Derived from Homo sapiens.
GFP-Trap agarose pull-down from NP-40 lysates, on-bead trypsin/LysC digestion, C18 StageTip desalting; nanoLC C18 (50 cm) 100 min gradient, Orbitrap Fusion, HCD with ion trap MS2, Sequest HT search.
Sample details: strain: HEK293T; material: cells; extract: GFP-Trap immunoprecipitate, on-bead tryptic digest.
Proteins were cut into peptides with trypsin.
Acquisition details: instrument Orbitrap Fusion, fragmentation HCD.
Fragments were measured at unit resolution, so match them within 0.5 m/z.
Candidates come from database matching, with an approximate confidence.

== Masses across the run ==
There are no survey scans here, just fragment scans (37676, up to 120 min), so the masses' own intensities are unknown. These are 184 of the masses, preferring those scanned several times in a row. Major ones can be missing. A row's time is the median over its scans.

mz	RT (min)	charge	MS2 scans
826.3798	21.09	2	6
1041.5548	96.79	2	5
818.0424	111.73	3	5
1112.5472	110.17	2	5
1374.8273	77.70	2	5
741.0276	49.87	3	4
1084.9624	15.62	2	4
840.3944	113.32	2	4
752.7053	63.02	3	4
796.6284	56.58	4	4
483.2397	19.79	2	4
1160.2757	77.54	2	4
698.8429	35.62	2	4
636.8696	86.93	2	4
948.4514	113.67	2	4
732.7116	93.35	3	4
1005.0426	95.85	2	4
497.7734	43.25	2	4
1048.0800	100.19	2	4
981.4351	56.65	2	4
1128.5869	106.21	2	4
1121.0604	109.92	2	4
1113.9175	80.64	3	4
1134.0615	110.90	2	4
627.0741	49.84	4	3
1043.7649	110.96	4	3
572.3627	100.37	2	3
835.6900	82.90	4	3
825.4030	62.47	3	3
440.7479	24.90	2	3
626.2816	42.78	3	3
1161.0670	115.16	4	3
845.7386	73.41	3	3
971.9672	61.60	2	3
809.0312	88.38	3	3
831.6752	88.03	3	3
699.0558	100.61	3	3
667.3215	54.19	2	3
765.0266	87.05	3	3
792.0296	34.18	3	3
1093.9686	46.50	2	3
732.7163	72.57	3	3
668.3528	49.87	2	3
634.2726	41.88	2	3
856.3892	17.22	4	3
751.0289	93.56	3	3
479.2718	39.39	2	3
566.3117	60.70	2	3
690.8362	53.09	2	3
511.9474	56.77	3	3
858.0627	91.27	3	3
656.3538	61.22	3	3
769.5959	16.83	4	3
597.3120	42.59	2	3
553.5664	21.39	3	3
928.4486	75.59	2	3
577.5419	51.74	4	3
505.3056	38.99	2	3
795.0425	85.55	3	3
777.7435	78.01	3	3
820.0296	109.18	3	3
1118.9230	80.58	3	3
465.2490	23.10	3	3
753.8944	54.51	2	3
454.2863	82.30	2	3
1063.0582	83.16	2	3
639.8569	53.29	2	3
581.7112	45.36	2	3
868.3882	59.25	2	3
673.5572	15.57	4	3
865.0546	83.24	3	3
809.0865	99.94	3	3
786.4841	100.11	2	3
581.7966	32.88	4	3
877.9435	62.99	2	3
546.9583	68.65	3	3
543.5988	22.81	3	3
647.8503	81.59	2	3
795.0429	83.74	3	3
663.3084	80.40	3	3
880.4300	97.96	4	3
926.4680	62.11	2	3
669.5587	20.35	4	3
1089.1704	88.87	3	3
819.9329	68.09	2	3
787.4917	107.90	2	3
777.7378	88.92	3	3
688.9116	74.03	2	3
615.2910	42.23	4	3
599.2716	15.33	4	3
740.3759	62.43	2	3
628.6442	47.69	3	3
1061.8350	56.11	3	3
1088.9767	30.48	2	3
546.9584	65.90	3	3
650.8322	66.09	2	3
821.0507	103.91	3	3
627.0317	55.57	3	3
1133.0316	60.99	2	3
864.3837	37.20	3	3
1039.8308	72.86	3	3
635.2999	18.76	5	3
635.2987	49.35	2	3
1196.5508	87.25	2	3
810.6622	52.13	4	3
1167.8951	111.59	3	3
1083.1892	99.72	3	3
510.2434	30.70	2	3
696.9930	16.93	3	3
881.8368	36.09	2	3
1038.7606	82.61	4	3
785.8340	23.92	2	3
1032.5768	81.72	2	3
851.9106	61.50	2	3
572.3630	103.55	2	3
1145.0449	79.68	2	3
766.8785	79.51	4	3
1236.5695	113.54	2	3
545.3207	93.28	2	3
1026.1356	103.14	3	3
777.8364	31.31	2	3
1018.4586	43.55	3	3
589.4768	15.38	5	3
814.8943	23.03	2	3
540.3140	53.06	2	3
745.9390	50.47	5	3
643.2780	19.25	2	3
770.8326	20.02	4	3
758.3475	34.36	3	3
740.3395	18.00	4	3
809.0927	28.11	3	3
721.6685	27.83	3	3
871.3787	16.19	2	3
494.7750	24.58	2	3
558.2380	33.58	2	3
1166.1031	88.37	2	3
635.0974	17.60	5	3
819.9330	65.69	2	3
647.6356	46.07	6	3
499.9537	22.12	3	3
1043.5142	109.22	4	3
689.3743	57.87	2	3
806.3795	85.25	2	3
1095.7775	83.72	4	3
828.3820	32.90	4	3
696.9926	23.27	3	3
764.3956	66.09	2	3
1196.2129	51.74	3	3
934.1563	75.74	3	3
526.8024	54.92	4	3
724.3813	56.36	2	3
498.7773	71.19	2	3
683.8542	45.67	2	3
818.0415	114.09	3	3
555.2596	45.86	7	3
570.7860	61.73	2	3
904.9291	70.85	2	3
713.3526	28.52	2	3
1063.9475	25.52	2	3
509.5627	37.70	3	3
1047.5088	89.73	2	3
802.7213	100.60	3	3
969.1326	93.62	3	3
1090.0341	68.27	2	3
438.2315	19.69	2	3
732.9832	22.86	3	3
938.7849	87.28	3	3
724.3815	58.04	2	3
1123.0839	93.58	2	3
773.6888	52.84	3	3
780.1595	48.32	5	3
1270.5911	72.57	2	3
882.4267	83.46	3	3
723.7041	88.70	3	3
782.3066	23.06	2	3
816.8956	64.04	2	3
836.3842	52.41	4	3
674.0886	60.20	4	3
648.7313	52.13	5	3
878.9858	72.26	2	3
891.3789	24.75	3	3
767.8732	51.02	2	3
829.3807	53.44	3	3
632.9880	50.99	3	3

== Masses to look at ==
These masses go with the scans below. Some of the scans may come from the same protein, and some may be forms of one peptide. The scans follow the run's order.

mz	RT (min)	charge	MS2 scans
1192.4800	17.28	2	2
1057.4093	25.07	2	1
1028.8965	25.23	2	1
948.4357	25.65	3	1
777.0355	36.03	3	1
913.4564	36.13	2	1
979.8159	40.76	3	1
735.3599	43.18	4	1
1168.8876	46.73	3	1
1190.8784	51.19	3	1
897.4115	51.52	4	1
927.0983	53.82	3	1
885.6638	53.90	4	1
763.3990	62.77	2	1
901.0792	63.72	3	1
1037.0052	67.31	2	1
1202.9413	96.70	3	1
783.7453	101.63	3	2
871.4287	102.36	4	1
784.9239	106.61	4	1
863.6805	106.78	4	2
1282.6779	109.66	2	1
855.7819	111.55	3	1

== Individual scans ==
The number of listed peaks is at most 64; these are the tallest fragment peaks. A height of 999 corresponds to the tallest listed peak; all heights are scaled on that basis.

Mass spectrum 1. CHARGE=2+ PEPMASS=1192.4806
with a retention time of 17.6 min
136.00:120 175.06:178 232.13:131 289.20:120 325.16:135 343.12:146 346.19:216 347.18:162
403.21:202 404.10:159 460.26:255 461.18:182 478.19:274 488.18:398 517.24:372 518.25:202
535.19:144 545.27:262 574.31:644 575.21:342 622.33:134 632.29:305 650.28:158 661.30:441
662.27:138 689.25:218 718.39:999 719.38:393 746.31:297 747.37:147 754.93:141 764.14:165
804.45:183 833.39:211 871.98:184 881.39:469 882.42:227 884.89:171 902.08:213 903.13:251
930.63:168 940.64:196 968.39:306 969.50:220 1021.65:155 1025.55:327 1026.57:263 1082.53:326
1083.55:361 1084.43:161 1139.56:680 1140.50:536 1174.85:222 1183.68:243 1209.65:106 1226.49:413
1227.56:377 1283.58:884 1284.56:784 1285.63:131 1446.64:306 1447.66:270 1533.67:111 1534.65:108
Peaks accounted for: Imm-Y = 136.00, y1 = 175.06, y2 = 232.13, y3 = 289.20, b6-18 = 325.16, b6 = 343.12, y4 = 346.19, y5 = 403.21, y6 = 460.26, a7 = 478.19, b7-18 = 488.18, y7 = 517.24, a8 = 535.19, b8-18 = 545.27, y8 = 574.31, a9 = 622.33, b9-18 = 632.29, b9 = 650.28, y9 = 661.30, y9 M+1 = 662.27, b10-18 = 689.25, y10 = 718.39, y10 M+1 = 719.38, b11-18 = 746.31, b11-18 M+1 = 747.37, b12-18 = 833.39, y11 = 881.39, y11 M+1 = 882.42, y12 = 968.39, y12 M+1 = 969.50, y25^2 = 1021.65, y13 = 1025.55, y13 M+1 = 1026.57, y14 = 1082.53, b14-18 = 1083.55, b14-18 M+1 = 1084.43, y15 = 1139.56, y15 M+1 = 1140.50, prec-18^2 = 1183.68, y16 = 1226.49, y16 M+1 = 1227.56, y17 = 1283.58, y17 M+1 = 1284.56, y18 = 1446.64, y18 M+1 = 1447.66, y19 = 1533.67, y19 M+1 = 1534.65
Best candidate: GGGGGGYGSGGSSYGSGGGSYGSGGGGGGGR
ID confidence: 99%

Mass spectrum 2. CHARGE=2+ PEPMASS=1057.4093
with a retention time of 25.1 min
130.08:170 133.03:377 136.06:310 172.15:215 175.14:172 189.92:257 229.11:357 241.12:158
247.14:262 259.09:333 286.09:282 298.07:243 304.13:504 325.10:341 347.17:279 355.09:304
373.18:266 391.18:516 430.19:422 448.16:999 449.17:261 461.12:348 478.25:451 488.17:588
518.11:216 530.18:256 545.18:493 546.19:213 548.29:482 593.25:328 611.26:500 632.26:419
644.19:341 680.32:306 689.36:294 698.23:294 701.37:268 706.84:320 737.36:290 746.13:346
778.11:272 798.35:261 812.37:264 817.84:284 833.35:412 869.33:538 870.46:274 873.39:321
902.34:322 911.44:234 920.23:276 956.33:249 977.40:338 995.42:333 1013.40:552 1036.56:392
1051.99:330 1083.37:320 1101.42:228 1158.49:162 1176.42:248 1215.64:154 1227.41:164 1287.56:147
Relative to scan 1, the neutral mass is about 270.14 Da lighter. Shifted by that mass: that scan's y5 to 133.03 (y2 here), y7 to 247.14 (y4 here), y8 to 304.13 (y5 here), y9 to 391.18 (y6 here), y10 to 448.16 (y7 here).
Peaks accounted for: y2 = 133.03, Imm-Y = 136.06, b3 = 172.15, b4 = 229.11, y4 = 247.14, b5 = 286.09, y5 = 304.13, b6-18 = 325.10, y6-18 = 373.18, y6 = 391.18, y7 = 448.16, y7 M+1 = 449.17, a7 = 478.25, b7-18 = 488.17, b8-18 = 545.18, b8-18 M+1 = 546.19, y8 = 611.26, b9-18 = 632.26, b10-18 = 689.36, y9 = 698.23, y10-18 = 737.36, y11 = 812.37, b12-18 = 833.35, y12 = 869.33, y12 M+1 = 870.46, b13-18 = 920.23, y13 = 956.33, y14 = 1013.40, b14 = 1101.42, b15 = 1158.49, y15 = 1176.42, b16-18 = 1227.41
Best candidate: GGGGGGYGSGGSSYGSGGGSYGSGGGGG
ID confidence: 99%

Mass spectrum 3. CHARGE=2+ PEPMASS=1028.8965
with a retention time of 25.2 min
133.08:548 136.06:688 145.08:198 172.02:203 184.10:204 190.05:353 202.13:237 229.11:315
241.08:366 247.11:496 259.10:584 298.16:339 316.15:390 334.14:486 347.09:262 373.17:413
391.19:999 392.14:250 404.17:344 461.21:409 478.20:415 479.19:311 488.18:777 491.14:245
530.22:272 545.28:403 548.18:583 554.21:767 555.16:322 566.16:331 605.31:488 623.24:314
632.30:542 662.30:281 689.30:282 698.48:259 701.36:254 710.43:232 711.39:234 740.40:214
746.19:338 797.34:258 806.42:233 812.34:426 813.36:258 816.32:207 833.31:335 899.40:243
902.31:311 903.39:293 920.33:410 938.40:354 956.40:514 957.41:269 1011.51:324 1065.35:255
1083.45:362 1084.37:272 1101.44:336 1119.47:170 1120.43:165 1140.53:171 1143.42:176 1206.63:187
Relative to scan 2, the neutral mass is about 57.03 Da lighter. The peaks in common include that scan's b3, b4, b14, y2 and y4. Moved by the same mass: scan 2's y6 to 334.14 (y5 here), y7 to 391.19 (y6 here), y8 to 554.21 (y7 here), y12 to 812.34 (y11 here), y13 to 899.40 (y12 here).
Peaks accounted for: y2 = 133.08, Imm-Y = 136.06, b3 = 172.02, y3 = 190.05, b4 = 229.11, y4 = 247.11, y5 = 334.14, y6 = 391.19, y6 M+1 = 392.14, a7 = 478.20, b7-18 = 488.18, b8-18 = 545.28, y7 = 554.21, y7 M+1 = 555.16, b9-18 = 632.30, b10-18 = 689.30, y9 = 698.48, y11 = 812.34, y11 M+1 = 813.36, b12-18 = 833.31, y12 = 899.40, b13-18 = 920.33, b13 = 938.40, y13 = 956.40, y13 M+1 = 957.41, b14-18 = 1083.45, b14-18 M+1 = 1084.37, b14 = 1101.44, y14 = 1119.47, b15-18 = 1140.53, y15 = 1206.63
Best candidate: GGGGGGYGSGGSSYGSGGGSYGSGGGG
ID confidence: 99%

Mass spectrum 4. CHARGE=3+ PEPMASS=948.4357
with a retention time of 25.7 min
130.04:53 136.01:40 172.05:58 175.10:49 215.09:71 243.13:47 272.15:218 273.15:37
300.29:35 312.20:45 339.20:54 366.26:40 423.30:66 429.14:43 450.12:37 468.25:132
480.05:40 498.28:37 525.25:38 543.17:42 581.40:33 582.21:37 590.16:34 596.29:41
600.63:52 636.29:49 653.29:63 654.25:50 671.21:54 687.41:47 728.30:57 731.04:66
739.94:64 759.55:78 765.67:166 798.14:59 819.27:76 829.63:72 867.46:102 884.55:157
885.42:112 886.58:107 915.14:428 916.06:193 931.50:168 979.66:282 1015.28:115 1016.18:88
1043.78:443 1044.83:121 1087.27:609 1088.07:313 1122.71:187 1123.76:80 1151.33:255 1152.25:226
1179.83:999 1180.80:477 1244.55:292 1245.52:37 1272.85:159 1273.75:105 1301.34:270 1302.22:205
Peaks accounted for: b3 = 172.05, y1 = 175.10, a4 = 215.09, b4 = 243.13, y2 = 272.15, b5 = 300.29, b6-18 = 339.20, y8^2 = 423.30, b7-18 = 468.25, b8-18 = 525.25, b8 = 543.17, b9-18 = 582.21, b10 = 671.21, y15^2 = 765.67, y20^2 = 915.14, y21^2 = 979.66, b14 or y22^2 = 1015.28, y23^2 = 1043.78, y24^2 = 1087.27, y25^2 = 1122.71, y26^2 = 1151.33, y27^2 = 1179.83, y28^2 = 1244.55, y29^2 = 1272.85, y30^2 = 1301.34
Best candidate: GGGAGGEGGASGAEGGGGAGGSEQLLGSGSREPR
ID confidence: 99%

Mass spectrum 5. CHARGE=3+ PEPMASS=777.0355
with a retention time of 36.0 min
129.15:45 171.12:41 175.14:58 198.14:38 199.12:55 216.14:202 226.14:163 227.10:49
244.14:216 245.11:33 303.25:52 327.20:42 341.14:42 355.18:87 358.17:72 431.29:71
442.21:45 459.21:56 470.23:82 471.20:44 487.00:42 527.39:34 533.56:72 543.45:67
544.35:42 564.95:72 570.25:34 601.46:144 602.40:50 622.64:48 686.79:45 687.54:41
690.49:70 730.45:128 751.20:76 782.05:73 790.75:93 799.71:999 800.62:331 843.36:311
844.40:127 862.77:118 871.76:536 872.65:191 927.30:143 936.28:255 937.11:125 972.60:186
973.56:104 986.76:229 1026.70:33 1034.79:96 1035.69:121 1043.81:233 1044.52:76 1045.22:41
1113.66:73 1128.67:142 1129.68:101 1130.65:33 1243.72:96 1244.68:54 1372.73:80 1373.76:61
Peaks accounted for: y1 = 175.14, a2 or y3^2 = 216.14, b2-18 = 226.14, b2 = 244.14, y2 = 303.25, b3-17 = 341.14, b3 = 358.17, y3 = 431.29, b4-17 = 442.21, b4 = 459.21, y8^2 = 487.00, y10^2 = 564.95, b5-18 = 570.25, y5 = 601.46, y5 M+1 = 602.40, y11^2 = 622.64, y6 = 730.45, y13^2 = 751.20, y14^2 = 799.71, y15^2 or y7 = 843.36, y16^2 = 871.76, y17^2 = 936.28, y8 = 972.60, y8 M+1 = 973.56, y18^2 = 986.76, y19-18^2 = 1034.79, y19^2 = 1043.81, y10 = 1128.67, y10 M+1 = 1129.68, y11 = 1243.72, y11 M+1 = 1244.68, y12 = 1372.73, y12 M+1 = 1373.76
Best candidate: NENTEGSPQEDGVELEGLKQR
ID confidence: 99%

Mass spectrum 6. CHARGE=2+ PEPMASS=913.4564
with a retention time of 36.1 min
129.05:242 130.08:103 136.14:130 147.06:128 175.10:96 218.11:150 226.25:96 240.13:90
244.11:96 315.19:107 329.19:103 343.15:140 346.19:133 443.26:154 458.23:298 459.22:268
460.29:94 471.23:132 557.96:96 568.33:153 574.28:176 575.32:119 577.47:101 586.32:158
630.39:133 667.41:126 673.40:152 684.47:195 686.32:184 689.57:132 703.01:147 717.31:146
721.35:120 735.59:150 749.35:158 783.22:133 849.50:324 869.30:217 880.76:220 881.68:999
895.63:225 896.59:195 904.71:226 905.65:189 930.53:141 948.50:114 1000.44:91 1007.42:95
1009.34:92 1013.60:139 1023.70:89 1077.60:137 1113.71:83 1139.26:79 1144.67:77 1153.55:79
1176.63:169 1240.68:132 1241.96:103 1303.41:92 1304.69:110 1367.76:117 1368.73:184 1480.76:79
Peaks accounted for: y1-18 = 129.05, Imm-Y = 136.14, y1 = 147.06, y2 = 218.11, b2 = 244.11, a3 = 315.19, y3-17 = 329.19, b3 = 343.15, y3 = 346.19, b4 = 458.23, b6-18 = 568.33, y5 = 574.28, b10^2 = 577.47, b6 = 586.32, y6 = 673.40, a7 = 721.35, b7 = 749.35, y15^2 = 849.50, prec-18^2 = 904.71, y8 = 930.53, b9-18 = 1007.42, y9 = 1077.60, b10 = 1153.55, y10 = 1240.68, b12 = 1367.76, y12 = 1368.73, b13 = 1480.76
Best candidate: KDVDGAYM(+15.99)T(+27.99)KVDLQAK
ID confidence: 65%
Could also be: KDVDGAYM(+15.99)TK(+27.99)VDLQAK (25%)

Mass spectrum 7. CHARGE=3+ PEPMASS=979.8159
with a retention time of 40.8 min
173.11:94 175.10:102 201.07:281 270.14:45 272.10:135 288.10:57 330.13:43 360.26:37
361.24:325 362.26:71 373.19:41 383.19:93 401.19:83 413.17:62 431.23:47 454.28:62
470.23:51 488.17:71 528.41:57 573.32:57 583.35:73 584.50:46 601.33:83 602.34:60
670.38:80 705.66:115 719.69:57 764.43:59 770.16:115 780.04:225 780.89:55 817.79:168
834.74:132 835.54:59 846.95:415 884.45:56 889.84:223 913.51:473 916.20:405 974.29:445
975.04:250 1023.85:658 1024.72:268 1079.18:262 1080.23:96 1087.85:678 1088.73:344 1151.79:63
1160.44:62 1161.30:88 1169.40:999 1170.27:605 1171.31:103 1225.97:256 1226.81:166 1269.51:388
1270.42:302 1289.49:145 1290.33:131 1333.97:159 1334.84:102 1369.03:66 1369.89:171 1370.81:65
Peaks accounted for: a2 = 173.11, y1 = 175.10, b2 = 201.07, b3 = 272.10, y3 = 361.24, y3 M+1 = 362.26, a4 = 373.19, b4-18 = 383.19, b4 = 401.19, b5-18 = 470.23, b5 = 488.17, y10^2 = 528.41, a6 = 573.32, b6-18 = 583.35, b6 = 601.33, y6 = 670.38, y13^2 = 705.66, b7 = 764.43, y14^2 = 770.16, y20^3 = 780.04, y21^3 = 817.79, y15^2 = 834.74, y23^3 = 889.84, y24^3 = 913.51, y16^2 = 916.20, y18^2 = 1023.85, y19^2 = 1087.85, y20^2 = 1169.40, y21^2 = 1225.97, y22^2 = 1269.51, b23^2 = 1289.49, y23^2 = 1333.97, y24^2 = 1369.03
Best candidate: AEAESLYQSKYEELQITAGRHGDSVR
ID confidence: 99%

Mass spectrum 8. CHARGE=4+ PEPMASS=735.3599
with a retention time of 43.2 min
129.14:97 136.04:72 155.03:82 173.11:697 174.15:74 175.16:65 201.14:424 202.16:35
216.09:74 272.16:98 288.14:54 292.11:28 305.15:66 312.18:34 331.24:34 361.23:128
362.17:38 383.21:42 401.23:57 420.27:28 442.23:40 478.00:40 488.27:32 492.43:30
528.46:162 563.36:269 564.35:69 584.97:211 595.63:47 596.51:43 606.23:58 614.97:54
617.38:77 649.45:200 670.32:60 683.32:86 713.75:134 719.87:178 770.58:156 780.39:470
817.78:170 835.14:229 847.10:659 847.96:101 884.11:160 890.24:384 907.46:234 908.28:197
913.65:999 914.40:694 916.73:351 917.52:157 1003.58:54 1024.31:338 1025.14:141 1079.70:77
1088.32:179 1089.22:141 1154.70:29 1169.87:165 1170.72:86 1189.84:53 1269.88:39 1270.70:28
Compared with scan 7, this peptide measures about 0.98 Da heavier. Recurring here: that scan's y18^2, y19^2, y20^2, y20^3, y21^3, y22^2, y23^3 and y24^3.
Peaks accounted for: Imm-Y = 136.04, a2 = 173.11, b2 = 201.14, b3 = 272.16, y3 = 361.23, y3 M+1 = 362.17, b4-18 = 383.21, b4 = 401.23, y8^2 = 442.23, y9^2 = 478.00, b5 = 488.27, y10^2 = 528.46, y11^2 = 584.97, y12^2 = 649.45, y6 = 670.32, y18^3 = 683.32, y14^2 = 770.58, y20^3 = 780.39, y21^3 = 817.78, y15^2 = 835.14, y22^3 = 847.10, y23^3 = 890.24, y16-18^2 or y24-18^3 = 907.46, y24^3 = 913.65, y16^2 = 916.73, y18^2 = 1024.31, y19^2 = 1088.32, y20^2 = 1169.87, y22^2 = 1269.88
Best candidate: AEAESLYQSKYEELQ(+0.98)ITAGRHGDSVR
ID confidence: 90%

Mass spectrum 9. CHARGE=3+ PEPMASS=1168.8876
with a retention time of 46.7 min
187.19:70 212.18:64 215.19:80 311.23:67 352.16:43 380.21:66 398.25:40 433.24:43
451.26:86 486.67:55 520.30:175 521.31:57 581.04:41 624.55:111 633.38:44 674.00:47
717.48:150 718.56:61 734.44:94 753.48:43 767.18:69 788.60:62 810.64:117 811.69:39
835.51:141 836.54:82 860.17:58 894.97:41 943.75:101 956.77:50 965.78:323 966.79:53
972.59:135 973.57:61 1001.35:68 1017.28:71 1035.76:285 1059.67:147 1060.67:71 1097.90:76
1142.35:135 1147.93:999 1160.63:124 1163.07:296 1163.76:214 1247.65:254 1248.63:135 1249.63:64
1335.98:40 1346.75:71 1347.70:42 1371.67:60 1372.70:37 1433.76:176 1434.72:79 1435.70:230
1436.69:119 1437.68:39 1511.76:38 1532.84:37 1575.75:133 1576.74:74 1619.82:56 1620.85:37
Peaks accounted for: a2 = 187.19, b2 = 215.19, y5 = 433.24, y6 = 520.30, y6 M+1 = 521.31, y12^2 = 581.04, y13^2 = 624.55, y7 = 633.38, y14^2 = 674.00, y15^2 or y8-17 = 717.48, y8 = 734.44, y16^2 = 767.18, b15^2 = 788.60, y17^2 = 810.64, y9 = 835.51, y9 M+1 = 836.54, y18^2 = 860.17, b18^2 = 943.75, y20^2 = 965.78, y10 = 972.59, y10 M+1 = 973.57, y21^2 = 1001.35, y11 = 1059.67, y11 M+1 = 1060.67, y12 = 1160.63, prec-18^3 = 1163.07, y13 = 1247.65, y13 M+1 = 1248.63, y14 = 1346.75, y14 M+1 = 1347.70, y15 = 1433.76, y15 M+1 = 1434.72, y16 = 1532.84, b15 = 1575.75, b15 M+1 = 1576.74, y17 = 1619.82, y17 M+1 = 1620.85
Best candidate: TLLEGE(-18.01)ESRMSGECAPNVSVSVSTSHTTISGGGSR
ID confidence: 20%
Could also be: TLLEGEESRMSGE(-18.01)CAPNVSVSVSTSHTTISGGGSR (20%); TLLEGEE(-18.01)SRMSGECAPNVSVSVSTSHTTISGGGSR (20%); TLLE(-18.01)GEESRMSGECAPNVSVSVSTSHTTISGGGSR (20%); none of these (20%)

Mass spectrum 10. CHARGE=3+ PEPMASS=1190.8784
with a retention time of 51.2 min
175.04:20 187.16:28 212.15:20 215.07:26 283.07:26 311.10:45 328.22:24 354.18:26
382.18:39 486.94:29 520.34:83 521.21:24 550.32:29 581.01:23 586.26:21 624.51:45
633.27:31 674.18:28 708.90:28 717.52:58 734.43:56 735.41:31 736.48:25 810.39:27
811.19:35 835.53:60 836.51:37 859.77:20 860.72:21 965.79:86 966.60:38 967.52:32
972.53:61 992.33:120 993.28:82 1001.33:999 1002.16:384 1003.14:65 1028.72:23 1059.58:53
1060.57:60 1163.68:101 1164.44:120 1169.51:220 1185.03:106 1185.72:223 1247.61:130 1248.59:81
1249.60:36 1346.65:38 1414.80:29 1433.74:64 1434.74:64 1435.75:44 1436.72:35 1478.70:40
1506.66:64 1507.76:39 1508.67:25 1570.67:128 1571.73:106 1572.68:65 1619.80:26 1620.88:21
Peaks accounted for: y1 = 175.04, a2 = 187.16, b2 = 215.07, b3 = 328.22, y10^2 = 486.94, y6 = 520.34, y6 M+1 = 521.21, y12^2 = 581.01, y13^2 = 624.51, y7 = 633.27, y8 = 734.43, y8 M+1 = 735.41, y17^2 = 810.39, y9 = 835.53, y9 M+1 = 836.51, y20^2 = 965.79, y10 = 972.53, y21-18^2 = 992.33, y21^2 = 1001.33, y11 = 1059.58, prec-18^3 = 1185.03, y13 = 1247.61, y13 M+1 = 1248.59, y14 = 1346.65, y15 = 1433.74, y15 M+1 = 1434.74, b14 = 1570.67, b14 M+1 = 1571.73, y17 = 1619.80, y17 M+1 = 1620.88
Best candidate: TLLEGEESRM(+15.99)SGEC(+31.99)APNVSVSVSTSHTTISGGGSR
ID confidence: 85%
Could also be: none of these (15%)

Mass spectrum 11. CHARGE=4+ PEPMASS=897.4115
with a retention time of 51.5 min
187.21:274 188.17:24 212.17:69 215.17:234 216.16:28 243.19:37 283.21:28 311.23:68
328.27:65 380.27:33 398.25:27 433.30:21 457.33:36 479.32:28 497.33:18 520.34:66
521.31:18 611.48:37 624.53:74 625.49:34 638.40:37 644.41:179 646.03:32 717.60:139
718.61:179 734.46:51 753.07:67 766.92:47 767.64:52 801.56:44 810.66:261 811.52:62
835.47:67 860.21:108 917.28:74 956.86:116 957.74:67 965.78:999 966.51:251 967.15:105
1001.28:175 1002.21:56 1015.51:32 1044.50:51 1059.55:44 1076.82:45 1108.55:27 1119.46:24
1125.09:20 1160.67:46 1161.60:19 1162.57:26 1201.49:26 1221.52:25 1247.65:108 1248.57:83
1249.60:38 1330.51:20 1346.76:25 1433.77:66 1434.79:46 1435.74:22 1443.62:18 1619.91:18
Relative to scan 10, this peptide measures about 16.00 Da heavier. Shared peaks include that scan's y13, y13^2, y14, y15, y17, y17^2, y20^2 and y21^2.
Peaks accounted for: a2 = 187.21, b2 = 215.17, b3 = 328.27, y5 = 433.30, b4 = 457.33, y6 = 520.34, y6 M+1 = 521.31, y13^2 = 624.53, y20^3 = 644.41, y15^2 = 717.60, b13^2 = 718.61, y8 = 734.46, y16^2 = 766.92, y17-18^2 = 801.56, y17^2 = 810.66, y9 = 835.47, y18^2 = 860.21, y19^2 = 917.28, y20-18^2 or y20-17^2 = 956.86, y20^2 = 965.78, y21^2 = 1001.28, b9 = 1015.51, y11 = 1059.55, y22^2 = 1076.82, b10 = 1162.57, y13 = 1247.65, y13 M+1 = 1248.57, y14 = 1346.76, y15 = 1433.77, y15 M+1 = 1434.79, y17 = 1619.91
Best candidate: TLLEGEESRM(+15.99)SGEC(+47.98)APNVSVSVSTSHTTISGGGSR
ID confidence: 90%

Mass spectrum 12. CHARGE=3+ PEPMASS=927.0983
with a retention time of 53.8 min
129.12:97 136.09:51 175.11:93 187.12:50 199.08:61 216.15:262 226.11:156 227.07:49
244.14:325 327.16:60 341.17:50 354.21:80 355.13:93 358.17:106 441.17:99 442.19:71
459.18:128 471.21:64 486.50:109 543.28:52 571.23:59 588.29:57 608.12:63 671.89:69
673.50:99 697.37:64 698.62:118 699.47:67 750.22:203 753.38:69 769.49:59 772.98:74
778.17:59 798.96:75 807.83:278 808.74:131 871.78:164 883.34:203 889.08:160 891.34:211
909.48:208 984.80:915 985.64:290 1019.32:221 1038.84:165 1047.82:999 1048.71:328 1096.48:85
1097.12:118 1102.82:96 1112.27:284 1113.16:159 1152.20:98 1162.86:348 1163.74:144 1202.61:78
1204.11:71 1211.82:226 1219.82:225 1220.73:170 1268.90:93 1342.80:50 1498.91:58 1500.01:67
Compared with scan 5, this peptide measures about 450.19 Da heavier. Recurring here: that scan's b2, b3 and b4. Moved by the same mass, divided by the ion's charge: that scan's y16^2 to 1096.48 (y19^2 here), y18^2 to 1211.82 (y21^2 here), y19^2 to 1268.90 (y22^2 here).
Peaks accounted for: y1-18 = 129.12, a2 = 216.15, b2-18 = 226.11, b2 = 244.14, b3-17 = 341.17, b3 = 358.17, b4-18 = 441.17, b4 = 459.18, y8^2 = 486.50, b5-17 = 571.23, b5 = 588.29, y11^2 = 671.89, y5 = 673.50, y13^2 = 750.22, y14^2 = 807.83, y15^2 = 871.78, b8-18 = 891.34, b8 = 909.48, y17^2 = 984.80, b9-18 or y18-98^2 = 1019.32, y19-98^2 = 1047.82, y19^2 = 1096.48, y20-98^2 = 1112.27, y20-18^2 = 1152.20, y21-98^2 = 1162.86, y21-18^2 = 1202.61, y21^2 = 1211.82, y22-98^2 = 1219.82, y22^2 = 1268.90, y11 = 1342.80, y13 = 1498.91, y13 M+1 = 1500.01
Best candidate: NENTEGS(+79.97)PQEDGVELEGLKQRLEK
ID confidence: 98%

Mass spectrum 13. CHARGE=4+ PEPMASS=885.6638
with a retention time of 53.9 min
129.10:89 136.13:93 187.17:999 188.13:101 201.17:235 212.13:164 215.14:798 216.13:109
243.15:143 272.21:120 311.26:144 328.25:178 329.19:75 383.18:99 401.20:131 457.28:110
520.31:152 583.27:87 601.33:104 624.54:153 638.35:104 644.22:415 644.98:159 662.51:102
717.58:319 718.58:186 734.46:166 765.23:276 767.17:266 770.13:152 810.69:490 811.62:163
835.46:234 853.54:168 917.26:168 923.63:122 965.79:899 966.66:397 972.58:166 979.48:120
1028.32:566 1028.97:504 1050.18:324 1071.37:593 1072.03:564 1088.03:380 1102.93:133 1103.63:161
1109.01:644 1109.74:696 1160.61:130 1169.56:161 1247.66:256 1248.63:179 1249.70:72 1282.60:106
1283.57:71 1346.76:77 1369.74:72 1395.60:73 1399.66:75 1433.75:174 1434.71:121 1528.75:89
Peaks accounted for: a2 = 187.17, b2 = 215.14, b3 = 328.25, b4 = 457.28, y6 = 520.31, y13^2 = 624.54, y20^3 = 644.22, y15^2 = 717.58, y8 = 734.46, y16^2 = 767.17, b14^2 = 770.13, y17^2 = 810.69, y9 = 835.46, y19^2 = 917.26, y20^2 = 965.79, y10 = 972.58, y31^3 = 1028.32, y32^3 = 1071.37, b21-18^2 = 1088.03, y33^3 = 1109.01, y12 = 1160.61, y13 = 1247.66, y13 M+1 = 1248.63, y14 = 1346.76, y15 = 1433.75, y15 M+1 = 1434.71
Best candidate: TLLEGEESRM(+15.99)SGECAPNVSVSVSTSHTTISGGGSR as its M+1 isotope
ID confidence: 40%
Could also be: TLLEGEESRM(+15.99)SGECAPN(+0.98)VSVSVSTSHTTISGGGSR (35%); TLLEGEESR(+0.98)M(+15.99)SGECAPNVSVSVSTSHTTISGGGSR (5%); none of these (20%)

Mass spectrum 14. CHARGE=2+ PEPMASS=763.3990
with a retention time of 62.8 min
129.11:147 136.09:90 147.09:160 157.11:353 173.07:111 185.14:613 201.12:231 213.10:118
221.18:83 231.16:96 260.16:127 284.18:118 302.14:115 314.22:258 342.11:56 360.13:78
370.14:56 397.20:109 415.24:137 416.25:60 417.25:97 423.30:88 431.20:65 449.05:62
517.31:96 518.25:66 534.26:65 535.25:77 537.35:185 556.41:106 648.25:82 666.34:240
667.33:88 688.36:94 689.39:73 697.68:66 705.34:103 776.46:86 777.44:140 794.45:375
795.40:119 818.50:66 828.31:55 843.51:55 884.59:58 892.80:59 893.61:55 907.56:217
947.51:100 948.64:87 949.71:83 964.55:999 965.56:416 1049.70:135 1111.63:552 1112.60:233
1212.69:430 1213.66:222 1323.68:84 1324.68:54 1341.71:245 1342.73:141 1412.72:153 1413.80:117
Peaks accounted for: y1-18 = 129.11, Imm-Y = 136.09, y1 = 147.09, a2 = 157.11, b2 = 185.14, y2 = 260.16, b3 = 314.22, b4-18 = 397.20, b4 = 415.24, y3 = 423.30, a5 = 534.26, y4 = 537.35, y9^2 = 556.41, y5 = 666.34, y5 M+1 = 667.33, y6-18 = 776.46, y6-17 = 777.44, y6 = 794.45, y6 M+1 = 795.40, b8-17 = 843.51, y7 = 907.56, y8-17 = 947.51, y8 = 964.55, y8 M+1 = 965.56, y9 = 1111.63, y9 M+1 = 1112.60, y10 = 1212.69, y10 M+1 = 1213.66, y11-18 = 1323.68, y11 = 1341.71, y11 M+1 = 1342.73, y12 = 1412.72, y12 M+1 = 1413.80
Best candidate: IAETFGLQENYIK
ID confidence: 99%

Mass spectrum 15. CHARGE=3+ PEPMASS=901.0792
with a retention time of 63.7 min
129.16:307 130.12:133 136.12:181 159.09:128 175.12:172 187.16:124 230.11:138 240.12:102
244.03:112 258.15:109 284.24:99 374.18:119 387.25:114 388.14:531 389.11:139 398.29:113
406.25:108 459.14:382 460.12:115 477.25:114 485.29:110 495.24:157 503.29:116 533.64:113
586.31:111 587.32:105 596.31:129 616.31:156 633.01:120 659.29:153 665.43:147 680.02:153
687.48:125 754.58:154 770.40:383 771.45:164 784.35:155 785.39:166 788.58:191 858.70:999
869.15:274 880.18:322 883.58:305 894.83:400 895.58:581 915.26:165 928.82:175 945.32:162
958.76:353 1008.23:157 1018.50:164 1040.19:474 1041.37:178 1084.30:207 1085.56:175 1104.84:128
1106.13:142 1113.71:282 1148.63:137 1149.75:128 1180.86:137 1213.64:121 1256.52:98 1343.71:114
Peaks accounted for: y1-18 = 129.16, Imm-Y = 136.12, Imm-W = 159.09, a2 = 230.11, b2-18 = 240.12, b2 = 258.15, y2 = 284.24, b3-17 = 388.14, b3-17 M+1 = 389.11, y3 = 398.29, b4-17 = 459.14, b4-17 M+1 = 460.12, y4-18 = 477.25, y4 = 495.24, y5 = 596.31, y6-18 = 665.43, y7 = 770.40, y7 M+1 = 771.45, y14^2 or y21^3 = 858.70, y15^2 = 915.26, y16^2 = 958.76, y17^2 = 1040.19, y18^2 = 1113.71, y10 = 1213.64
Best candidate: QEM(+15.99)AFYSLPEFEEWKSSTPNHK
ID confidence: 99%

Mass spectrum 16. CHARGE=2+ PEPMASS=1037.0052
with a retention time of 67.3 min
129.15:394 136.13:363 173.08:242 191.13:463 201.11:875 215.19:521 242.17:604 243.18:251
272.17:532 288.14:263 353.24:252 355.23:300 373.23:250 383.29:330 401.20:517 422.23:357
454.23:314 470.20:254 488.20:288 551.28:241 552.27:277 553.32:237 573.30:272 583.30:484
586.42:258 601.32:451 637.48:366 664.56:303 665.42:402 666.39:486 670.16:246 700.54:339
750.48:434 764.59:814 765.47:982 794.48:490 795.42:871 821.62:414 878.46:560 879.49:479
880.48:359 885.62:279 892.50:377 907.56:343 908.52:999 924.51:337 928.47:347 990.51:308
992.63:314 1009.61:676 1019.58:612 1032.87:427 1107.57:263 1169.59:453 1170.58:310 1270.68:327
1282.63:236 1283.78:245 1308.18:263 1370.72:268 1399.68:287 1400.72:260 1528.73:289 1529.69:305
Relative to scan 7, this peptide measures about 864.43 Da lighter. Shared peaks include that scan's b2, b3, b4, b5 and b6.
Peaks accounted for: Imm-Y = 136.13, a2 or y2-18 = 173.08, y2 = 191.13, b2 = 201.11, b3 = 272.17, a4 = 373.23, b4-18 = 383.29, b4 = 401.20, b5-18 = 470.20, b5 = 488.20, a6 = 573.30, b6-18 = 583.30, b6 = 601.32, b12^2 = 700.54, b14^2 = 821.62, b15^2 = 885.62, b8 = 892.50, b17^2 or y17-18^2 = 992.63, b10 = 1107.57, b11 = 1270.68, b12 = 1399.68, b12 M+1 = 1400.72, b13 = 1528.73, b13 M+1 = 1529.69
Best candidate: AEAESLYQSKYEELQITA
ID confidence: 99%

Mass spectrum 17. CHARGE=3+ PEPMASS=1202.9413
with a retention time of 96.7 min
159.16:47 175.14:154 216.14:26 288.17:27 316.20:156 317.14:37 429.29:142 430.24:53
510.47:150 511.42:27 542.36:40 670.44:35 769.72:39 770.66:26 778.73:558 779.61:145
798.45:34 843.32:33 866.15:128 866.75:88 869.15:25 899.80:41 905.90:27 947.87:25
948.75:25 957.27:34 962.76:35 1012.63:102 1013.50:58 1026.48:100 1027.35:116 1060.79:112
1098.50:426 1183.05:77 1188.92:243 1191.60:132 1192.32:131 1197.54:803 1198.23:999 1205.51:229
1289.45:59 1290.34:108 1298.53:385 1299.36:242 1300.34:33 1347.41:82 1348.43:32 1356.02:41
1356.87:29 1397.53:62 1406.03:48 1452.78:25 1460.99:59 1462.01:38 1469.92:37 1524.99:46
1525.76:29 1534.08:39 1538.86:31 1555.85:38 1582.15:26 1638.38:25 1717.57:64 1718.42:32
Peaks accounted for: y1 = 175.14, a2 = 288.17, b2 = 316.20, b3 = 429.29, b3 M+1 = 430.24, y8^2 = 510.47, b4 = 542.36, b5 = 670.44, y12^2 = 778.73, b6 = 798.45, y21^3 = 866.15, y14^2 = 899.80, b8 = 1012.63, b8 M+1 = 1013.50, b17^2 = 1026.48, y21^2 = 1298.53, y22^2 = 1356.02, y12-17 = 1538.86, y12 = 1555.85
Best candidate: WELLQQVDTSTRTHNLEPYFESFINNLRR
ID confidence: 99%

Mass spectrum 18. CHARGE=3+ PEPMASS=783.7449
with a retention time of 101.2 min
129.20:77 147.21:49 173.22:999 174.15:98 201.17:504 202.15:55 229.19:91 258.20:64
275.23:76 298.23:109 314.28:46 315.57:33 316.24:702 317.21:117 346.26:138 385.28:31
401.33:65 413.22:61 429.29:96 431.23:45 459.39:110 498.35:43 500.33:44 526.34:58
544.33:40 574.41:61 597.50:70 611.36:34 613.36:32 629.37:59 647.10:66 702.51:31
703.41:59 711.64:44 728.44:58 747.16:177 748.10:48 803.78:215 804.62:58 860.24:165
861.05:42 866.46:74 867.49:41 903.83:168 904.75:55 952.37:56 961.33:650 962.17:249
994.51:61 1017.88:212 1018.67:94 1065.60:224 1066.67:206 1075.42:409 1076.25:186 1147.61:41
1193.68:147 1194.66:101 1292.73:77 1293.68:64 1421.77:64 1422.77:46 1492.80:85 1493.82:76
Peaks accounted for: y1-18 = 129.20, y1 = 147.21, a2 = 173.22, b2 = 201.17, y2-17 = 258.20, y2 = 275.23, b3-18 = 298.23, b3 = 316.24, y3 = 346.26, a4 = 401.33, b4 = 429.29, y4 = 459.39, b5-18 = 526.34, b5 = 544.33, y5 = 574.41, y10^2 = 597.50, b6-18 = 613.36, y11^2 = 647.10, y12-18^2 = 702.51, y6 = 703.41, y13^2 = 747.16, y14^2 = 803.78, y15^2 = 860.24, y7 = 866.46, y7 M+1 = 867.49, y16^2 = 903.83, y17^2 = 961.33, y8 = 994.51, y18^2 = 1017.88, y9 = 1065.60, y19^2 = 1075.42, y10 = 1193.68, y10 M+1 = 1194.66, y11 = 1292.73, y11 M+1 = 1293.68, y12 = 1421.77, y12 M+1 = 1422.77, y13 = 1492.80, y13 M+1 = 1493.82
Best candidate: SLDLDSIIAEVKAQYEDIAQK
ID confidence: 99%

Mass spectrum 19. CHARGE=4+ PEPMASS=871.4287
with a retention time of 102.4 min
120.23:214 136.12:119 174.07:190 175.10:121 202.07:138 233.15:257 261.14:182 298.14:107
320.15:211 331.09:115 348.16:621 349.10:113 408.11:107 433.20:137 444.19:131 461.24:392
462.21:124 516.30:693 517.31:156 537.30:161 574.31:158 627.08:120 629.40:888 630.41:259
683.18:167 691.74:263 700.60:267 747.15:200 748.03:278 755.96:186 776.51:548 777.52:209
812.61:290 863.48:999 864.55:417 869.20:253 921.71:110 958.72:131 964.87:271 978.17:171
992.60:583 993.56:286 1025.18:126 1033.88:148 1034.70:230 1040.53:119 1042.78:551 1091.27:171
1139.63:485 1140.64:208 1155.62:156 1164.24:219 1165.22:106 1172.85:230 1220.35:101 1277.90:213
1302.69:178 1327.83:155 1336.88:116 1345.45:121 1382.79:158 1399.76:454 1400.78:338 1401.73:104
Peaks accounted for: Imm-F = 120.23, Imm-Y = 136.12, a2 = 320.15, b2 = 348.16, a3 = 433.20, b3 = 461.24, b3 M+1 = 462.21, y4 = 516.30, y4 M+1 = 517.31, b4 = 574.31, y5 = 629.40, y5 M+1 = 630.41, y11^2 = 700.60, y6 = 776.51, y6 M+1 = 777.52, y7 = 863.48, b15^2 = 921.71, b16^2 = 978.17, y8 = 992.60, y8 M+1 = 993.56, b17^2 = 1042.78, b18^2 = 1091.27, y9 = 1139.63, y9 M+1 = 1140.64, b19^2 = 1172.85, y20^2 = 1220.35, y21^2 = 1277.90, y10 = 1302.69, y11 = 1399.76, y11 M+1 = 1400.78
Best candidate: W(+31.99)ELLQQVDTSTRTHNLEPYFESFINNLR
ID confidence: 90%

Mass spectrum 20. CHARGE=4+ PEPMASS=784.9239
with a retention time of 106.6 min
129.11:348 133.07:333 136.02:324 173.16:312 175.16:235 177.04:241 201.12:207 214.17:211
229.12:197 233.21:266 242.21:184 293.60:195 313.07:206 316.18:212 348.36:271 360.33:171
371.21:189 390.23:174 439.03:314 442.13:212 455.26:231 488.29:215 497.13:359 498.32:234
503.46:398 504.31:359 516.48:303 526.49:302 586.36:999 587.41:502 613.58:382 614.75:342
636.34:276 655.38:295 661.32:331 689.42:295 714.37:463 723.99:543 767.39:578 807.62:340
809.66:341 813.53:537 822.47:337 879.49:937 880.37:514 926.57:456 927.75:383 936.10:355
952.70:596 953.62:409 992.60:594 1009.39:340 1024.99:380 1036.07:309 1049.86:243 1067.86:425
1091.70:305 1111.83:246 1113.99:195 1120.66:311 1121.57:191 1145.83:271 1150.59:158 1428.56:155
Peaks accounted for: Imm-Y = 136.02, y1 = 175.16, a2 = 214.17, y2-17 = 229.12, b2 = 242.21, b3-18 = 371.21, y4 = 503.46, y7 = 822.47, y8 = 879.49, y8 M+1 = 880.37, b16^2 = 952.70, y9 = 992.60, b17^2 = 1009.39, y10 = 1120.66, y10 M+1 = 1121.57, b9 = 1150.59
Best candidate: QLFKELYIDPSKVDNLLQLGFTAQEAR
ID confidence: 90%

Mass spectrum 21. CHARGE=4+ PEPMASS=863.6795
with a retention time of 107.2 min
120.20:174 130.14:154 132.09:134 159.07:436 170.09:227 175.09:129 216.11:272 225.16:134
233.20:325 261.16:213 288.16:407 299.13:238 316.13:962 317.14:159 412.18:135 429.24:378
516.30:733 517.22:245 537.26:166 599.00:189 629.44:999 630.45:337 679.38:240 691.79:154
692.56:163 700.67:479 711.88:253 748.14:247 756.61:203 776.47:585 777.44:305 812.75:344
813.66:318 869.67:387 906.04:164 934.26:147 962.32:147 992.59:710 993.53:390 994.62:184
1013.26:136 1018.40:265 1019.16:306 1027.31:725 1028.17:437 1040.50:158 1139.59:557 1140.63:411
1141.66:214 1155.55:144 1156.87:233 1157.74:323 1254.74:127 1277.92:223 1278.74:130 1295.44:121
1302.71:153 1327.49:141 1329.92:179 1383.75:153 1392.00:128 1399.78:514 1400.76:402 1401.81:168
Peaks accounted for: Imm-F = 120.20, Imm-W = 159.07, y1 = 175.09, y2 or a2 = 288.16, b2 = 316.13, b3 = 429.24, y4 = 516.30, y4 M+1 = 517.22, y5 = 629.44, y5 M+1 = 630.45, y11^2 = 700.67, y6 = 776.47, y6 M+1 = 777.44, b15^2 = 906.04, b16^2 = 962.32, y8 = 992.59, y8 M+1 = 993.53, b17^2 = 1027.31, y9 = 1139.59, y9 M+1 = 1140.63, b21^2 = 1295.44, y10 = 1302.71, y22^2 = 1327.49, y23^2 = 1392.00, y11 = 1399.78, y11 M+1 = 1400.76
Best candidate: WELLQQVDTSTRTHN(+0.98)LEPYFESFINNLR
ID confidence: 45%
Could also be: WELLQQ(+0.98)VDTSTRTHNLEPYFESFINNLR (25%); WELLQ(+0.98)QVDTSTRTHNLEPYFESFINNLR (20%)

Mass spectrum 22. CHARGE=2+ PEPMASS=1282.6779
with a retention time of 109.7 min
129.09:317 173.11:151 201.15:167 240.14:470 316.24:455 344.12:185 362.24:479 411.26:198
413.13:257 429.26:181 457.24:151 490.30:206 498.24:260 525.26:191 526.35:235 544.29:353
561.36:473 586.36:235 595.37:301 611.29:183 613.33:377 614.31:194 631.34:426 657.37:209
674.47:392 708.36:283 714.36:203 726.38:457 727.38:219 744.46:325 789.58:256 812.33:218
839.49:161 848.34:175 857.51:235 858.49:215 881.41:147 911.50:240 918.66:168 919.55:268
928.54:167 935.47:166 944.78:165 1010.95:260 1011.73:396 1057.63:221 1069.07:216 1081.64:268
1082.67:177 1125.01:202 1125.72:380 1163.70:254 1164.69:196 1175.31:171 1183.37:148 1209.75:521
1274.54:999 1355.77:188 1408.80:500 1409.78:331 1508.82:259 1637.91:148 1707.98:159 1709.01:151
Against scan 18, this peptide measures about 215.13 Da heavier. Recurring here: that scan's b2, b3, b4 and b5. Shifted by that mass: that scan's y1 to 362.24 (y3 here), y2 to 490.30 (y4 here), y3 to 561.36 (y5 here), y4 to 674.47 (y6 here), y5 to 789.58 (y7 here).
Peaks accounted for: y1-18 = 129.09, a2 = 173.11, b2 = 201.15, b3 = 316.24, y3 = 362.24, b4-18 = 411.26, b4 = 429.26, y4 = 490.30, b5-18 = 526.35, b5 = 544.29, y5 = 561.36, b6-18 = 613.33, b6-18 M+1 = 614.31, b6 = 631.34, y6-17 = 657.37, y6 = 674.47, b7-18 = 726.38, b7-18 M+1 = 727.38, b7 = 744.46, y7 = 789.58, b8-18 = 839.49, b8 = 857.51, y8 = 918.66, b9 = 928.54, b10 = 1057.63, y9 = 1081.64, y9 M+1 = 1082.67, y10 = 1209.75, prec-17^2 = 1274.54, b13 = 1355.77, y12 = 1408.80, y12 M+1 = 1409.78, y15 = 1707.98, y15 M+1 = 1709.01
Best candidate: SLDLDSIIAEVKAQYEDIAQKSK
ID confidence: 99%

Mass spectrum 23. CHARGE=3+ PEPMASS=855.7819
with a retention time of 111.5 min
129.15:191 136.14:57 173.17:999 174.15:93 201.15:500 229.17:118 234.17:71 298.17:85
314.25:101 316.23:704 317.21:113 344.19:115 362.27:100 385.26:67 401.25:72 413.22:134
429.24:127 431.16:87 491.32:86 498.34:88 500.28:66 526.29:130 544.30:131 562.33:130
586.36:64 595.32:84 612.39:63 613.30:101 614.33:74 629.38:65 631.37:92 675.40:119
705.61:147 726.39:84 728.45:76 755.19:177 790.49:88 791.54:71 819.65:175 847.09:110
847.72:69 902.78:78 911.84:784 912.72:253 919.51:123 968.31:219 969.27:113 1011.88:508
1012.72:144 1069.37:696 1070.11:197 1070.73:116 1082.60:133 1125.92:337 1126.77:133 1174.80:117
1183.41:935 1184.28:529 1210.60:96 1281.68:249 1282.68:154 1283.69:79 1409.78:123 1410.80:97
Relative to scan 22, this peptide measures about 0.98 Da heavier. Shared peaks include scan 22's b2, b3, b4, b5, b6 and y3.
Peaks accounted for: y1-18 = 129.15, Imm-Y = 136.14, a2 = 173.17, b2 = 201.15, y2 = 234.17, b3-18 = 298.17, b3 = 316.23, y3-18 = 344.19, y3 = 362.27, a4 = 401.25, b4 = 429.24, y4 = 491.32, b5-18 = 526.29, b5 = 544.30, y5 = 562.33, b6-18 = 613.30, b6 = 631.37, y6 = 675.40, y12^2 = 705.61, b7-18 = 726.39, y13^2 = 755.19, y7 = 790.49, y14^2 = 819.65, y16^2 = 911.84, y8 = 919.51, y17^2 = 968.31, y18^2 = 1011.88, y19^2 = 1069.37, y9 = 1082.60, y20^2 = 1125.92, y21^2 = 1183.41, y10 = 1210.60, y11 = 1281.68, y11 M+1 = 1282.68, y12 = 1409.78, y12 M+1 = 1410.80
Best candidate: SLDLDSIIAEVKAQYEDIAQ(+0.98)KSK
ID confidence: 99%

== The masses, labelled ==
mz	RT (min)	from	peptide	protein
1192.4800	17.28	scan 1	GGGGGGYGSGGSSYGSGGGSYGSGGGGGGGR	KRT1 (or a close relative), a contaminant
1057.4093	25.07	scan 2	GGGGGGYGSGGSSYGSGGGSYGSGGGGG	KRT1 (or a close relative), a contaminant
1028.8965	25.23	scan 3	GGGGGGYGSGGSSYGSGGGSYGSGGGG	KRT1 (or a close relative), a contaminant
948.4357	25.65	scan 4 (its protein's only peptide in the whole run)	GGGAGGEGGASGAEGGGGAGGSEQLLGSGSREPR	EN2 (rests on one peptide)
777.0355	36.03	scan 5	NENTEGSPQEDGVELEGLKQR	TOP2A
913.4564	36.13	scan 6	KDVDGAYM(+15.99)T(+27.99)KVDLQAK (site uncertain)	KRT1 (or a close relative), a contaminant
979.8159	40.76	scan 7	AEAESLYQSKYEELQITAGRHGDSVR	KRT1 (or a close relative), a contaminant
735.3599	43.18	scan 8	AEAESLYQSKYEELQ(+0.98)ITAGRHGDSVR	KRT1 (or a close relative), a contaminant
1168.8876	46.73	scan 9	TLLEGE(-18.01)ESRMSGECAPNVSVSVSTSHTTISGGGSR (only a guess)	KRT1 (or a close relative), a contaminant, if the peptide is right
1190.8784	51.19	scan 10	TLLEGEESRM(+15.99)SGEC(+31.99)APNVSVSVSTSHTTISGGGSR	KRT1 (or a close relative), a contaminant
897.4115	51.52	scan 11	TLLEGEESRM(+15.99)SGEC(+47.98)APNVSVSVSTSHTTISGGGSR	KRT1 (or a close relative), a contaminant
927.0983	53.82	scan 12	NENTEGS(+79.97)PQEDGVELEGLKQRLEK	TOP2A
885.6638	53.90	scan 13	TLLEGEESRM(+15.99)SGECAPNVSVSVSTSHTTISGGGSR as its M+1 isotope (only a guess)	KRT1 (or a close relative), a contaminant, if the peptide is right
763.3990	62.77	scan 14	IAETFGLQENYIK	NUB1
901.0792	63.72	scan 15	QEM(+15.99)AFYSLPEFEEWKSSTPNHK	TOP2A
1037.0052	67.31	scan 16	AEAESLYQSKYEELQITA	KRT1 (or a close relative), a contaminant
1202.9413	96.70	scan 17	WELLQQVDTSTRTHNLEPYFESFINNLRR	KRT1 (or a close relative), a contaminant
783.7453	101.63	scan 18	SLDLDSIIAEVKAQYEDIAQK	KRT1 (or a close relative), a contaminant
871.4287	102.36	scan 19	W(+31.99)ELLQQVDTSTRTHNLEPYFESFINNLR	KRT1 (or a close relative), a contaminant
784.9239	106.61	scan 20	QLFKELYIDPSKVDNLLQLGFTAQEAR	NUB1
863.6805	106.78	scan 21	WELLQQVDTSTRTHN(+0.98)LEPYFESFINNLR (site uncertain)	KRT1 (or a close relative), a contaminant
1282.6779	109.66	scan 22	SLDLDSIIAEVKAQYEDIAQKSK	KRT1 (or a close relative), a contaminant
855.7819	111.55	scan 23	SLDLDSIIAEVKAQYEDIAQ(+0.98)KSK	KRT1 (or a close relative), a contaminant

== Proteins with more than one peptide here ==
- Scans 1, 2, 3, 6, 7, 8, 10, 11, 16, 17, 18, 19, 21, 22 and 23: 11 peptides of Keratin, type II cytoskeletal 1 (KRT1, P04264), a common contaminant. These scans cover residues 212-240, 289-304, 344-392 and 484-549 of its 644 residues. Scans 9 and 13 may belong here too.
- Scans 5, 12 and 15: 3 peptides of DNA topoisomerase 2-alpha (TOP2A, P11388). These scans cover residues 585-606 and 1241-1264 of its 1531 residues.
- Scans 14 and 20: 2 peptides of NEDD8 ultimate buster 1 (NUB1, Q9Y5A7). These scans cover residues 116-128 and 368-394 of its 615 residues.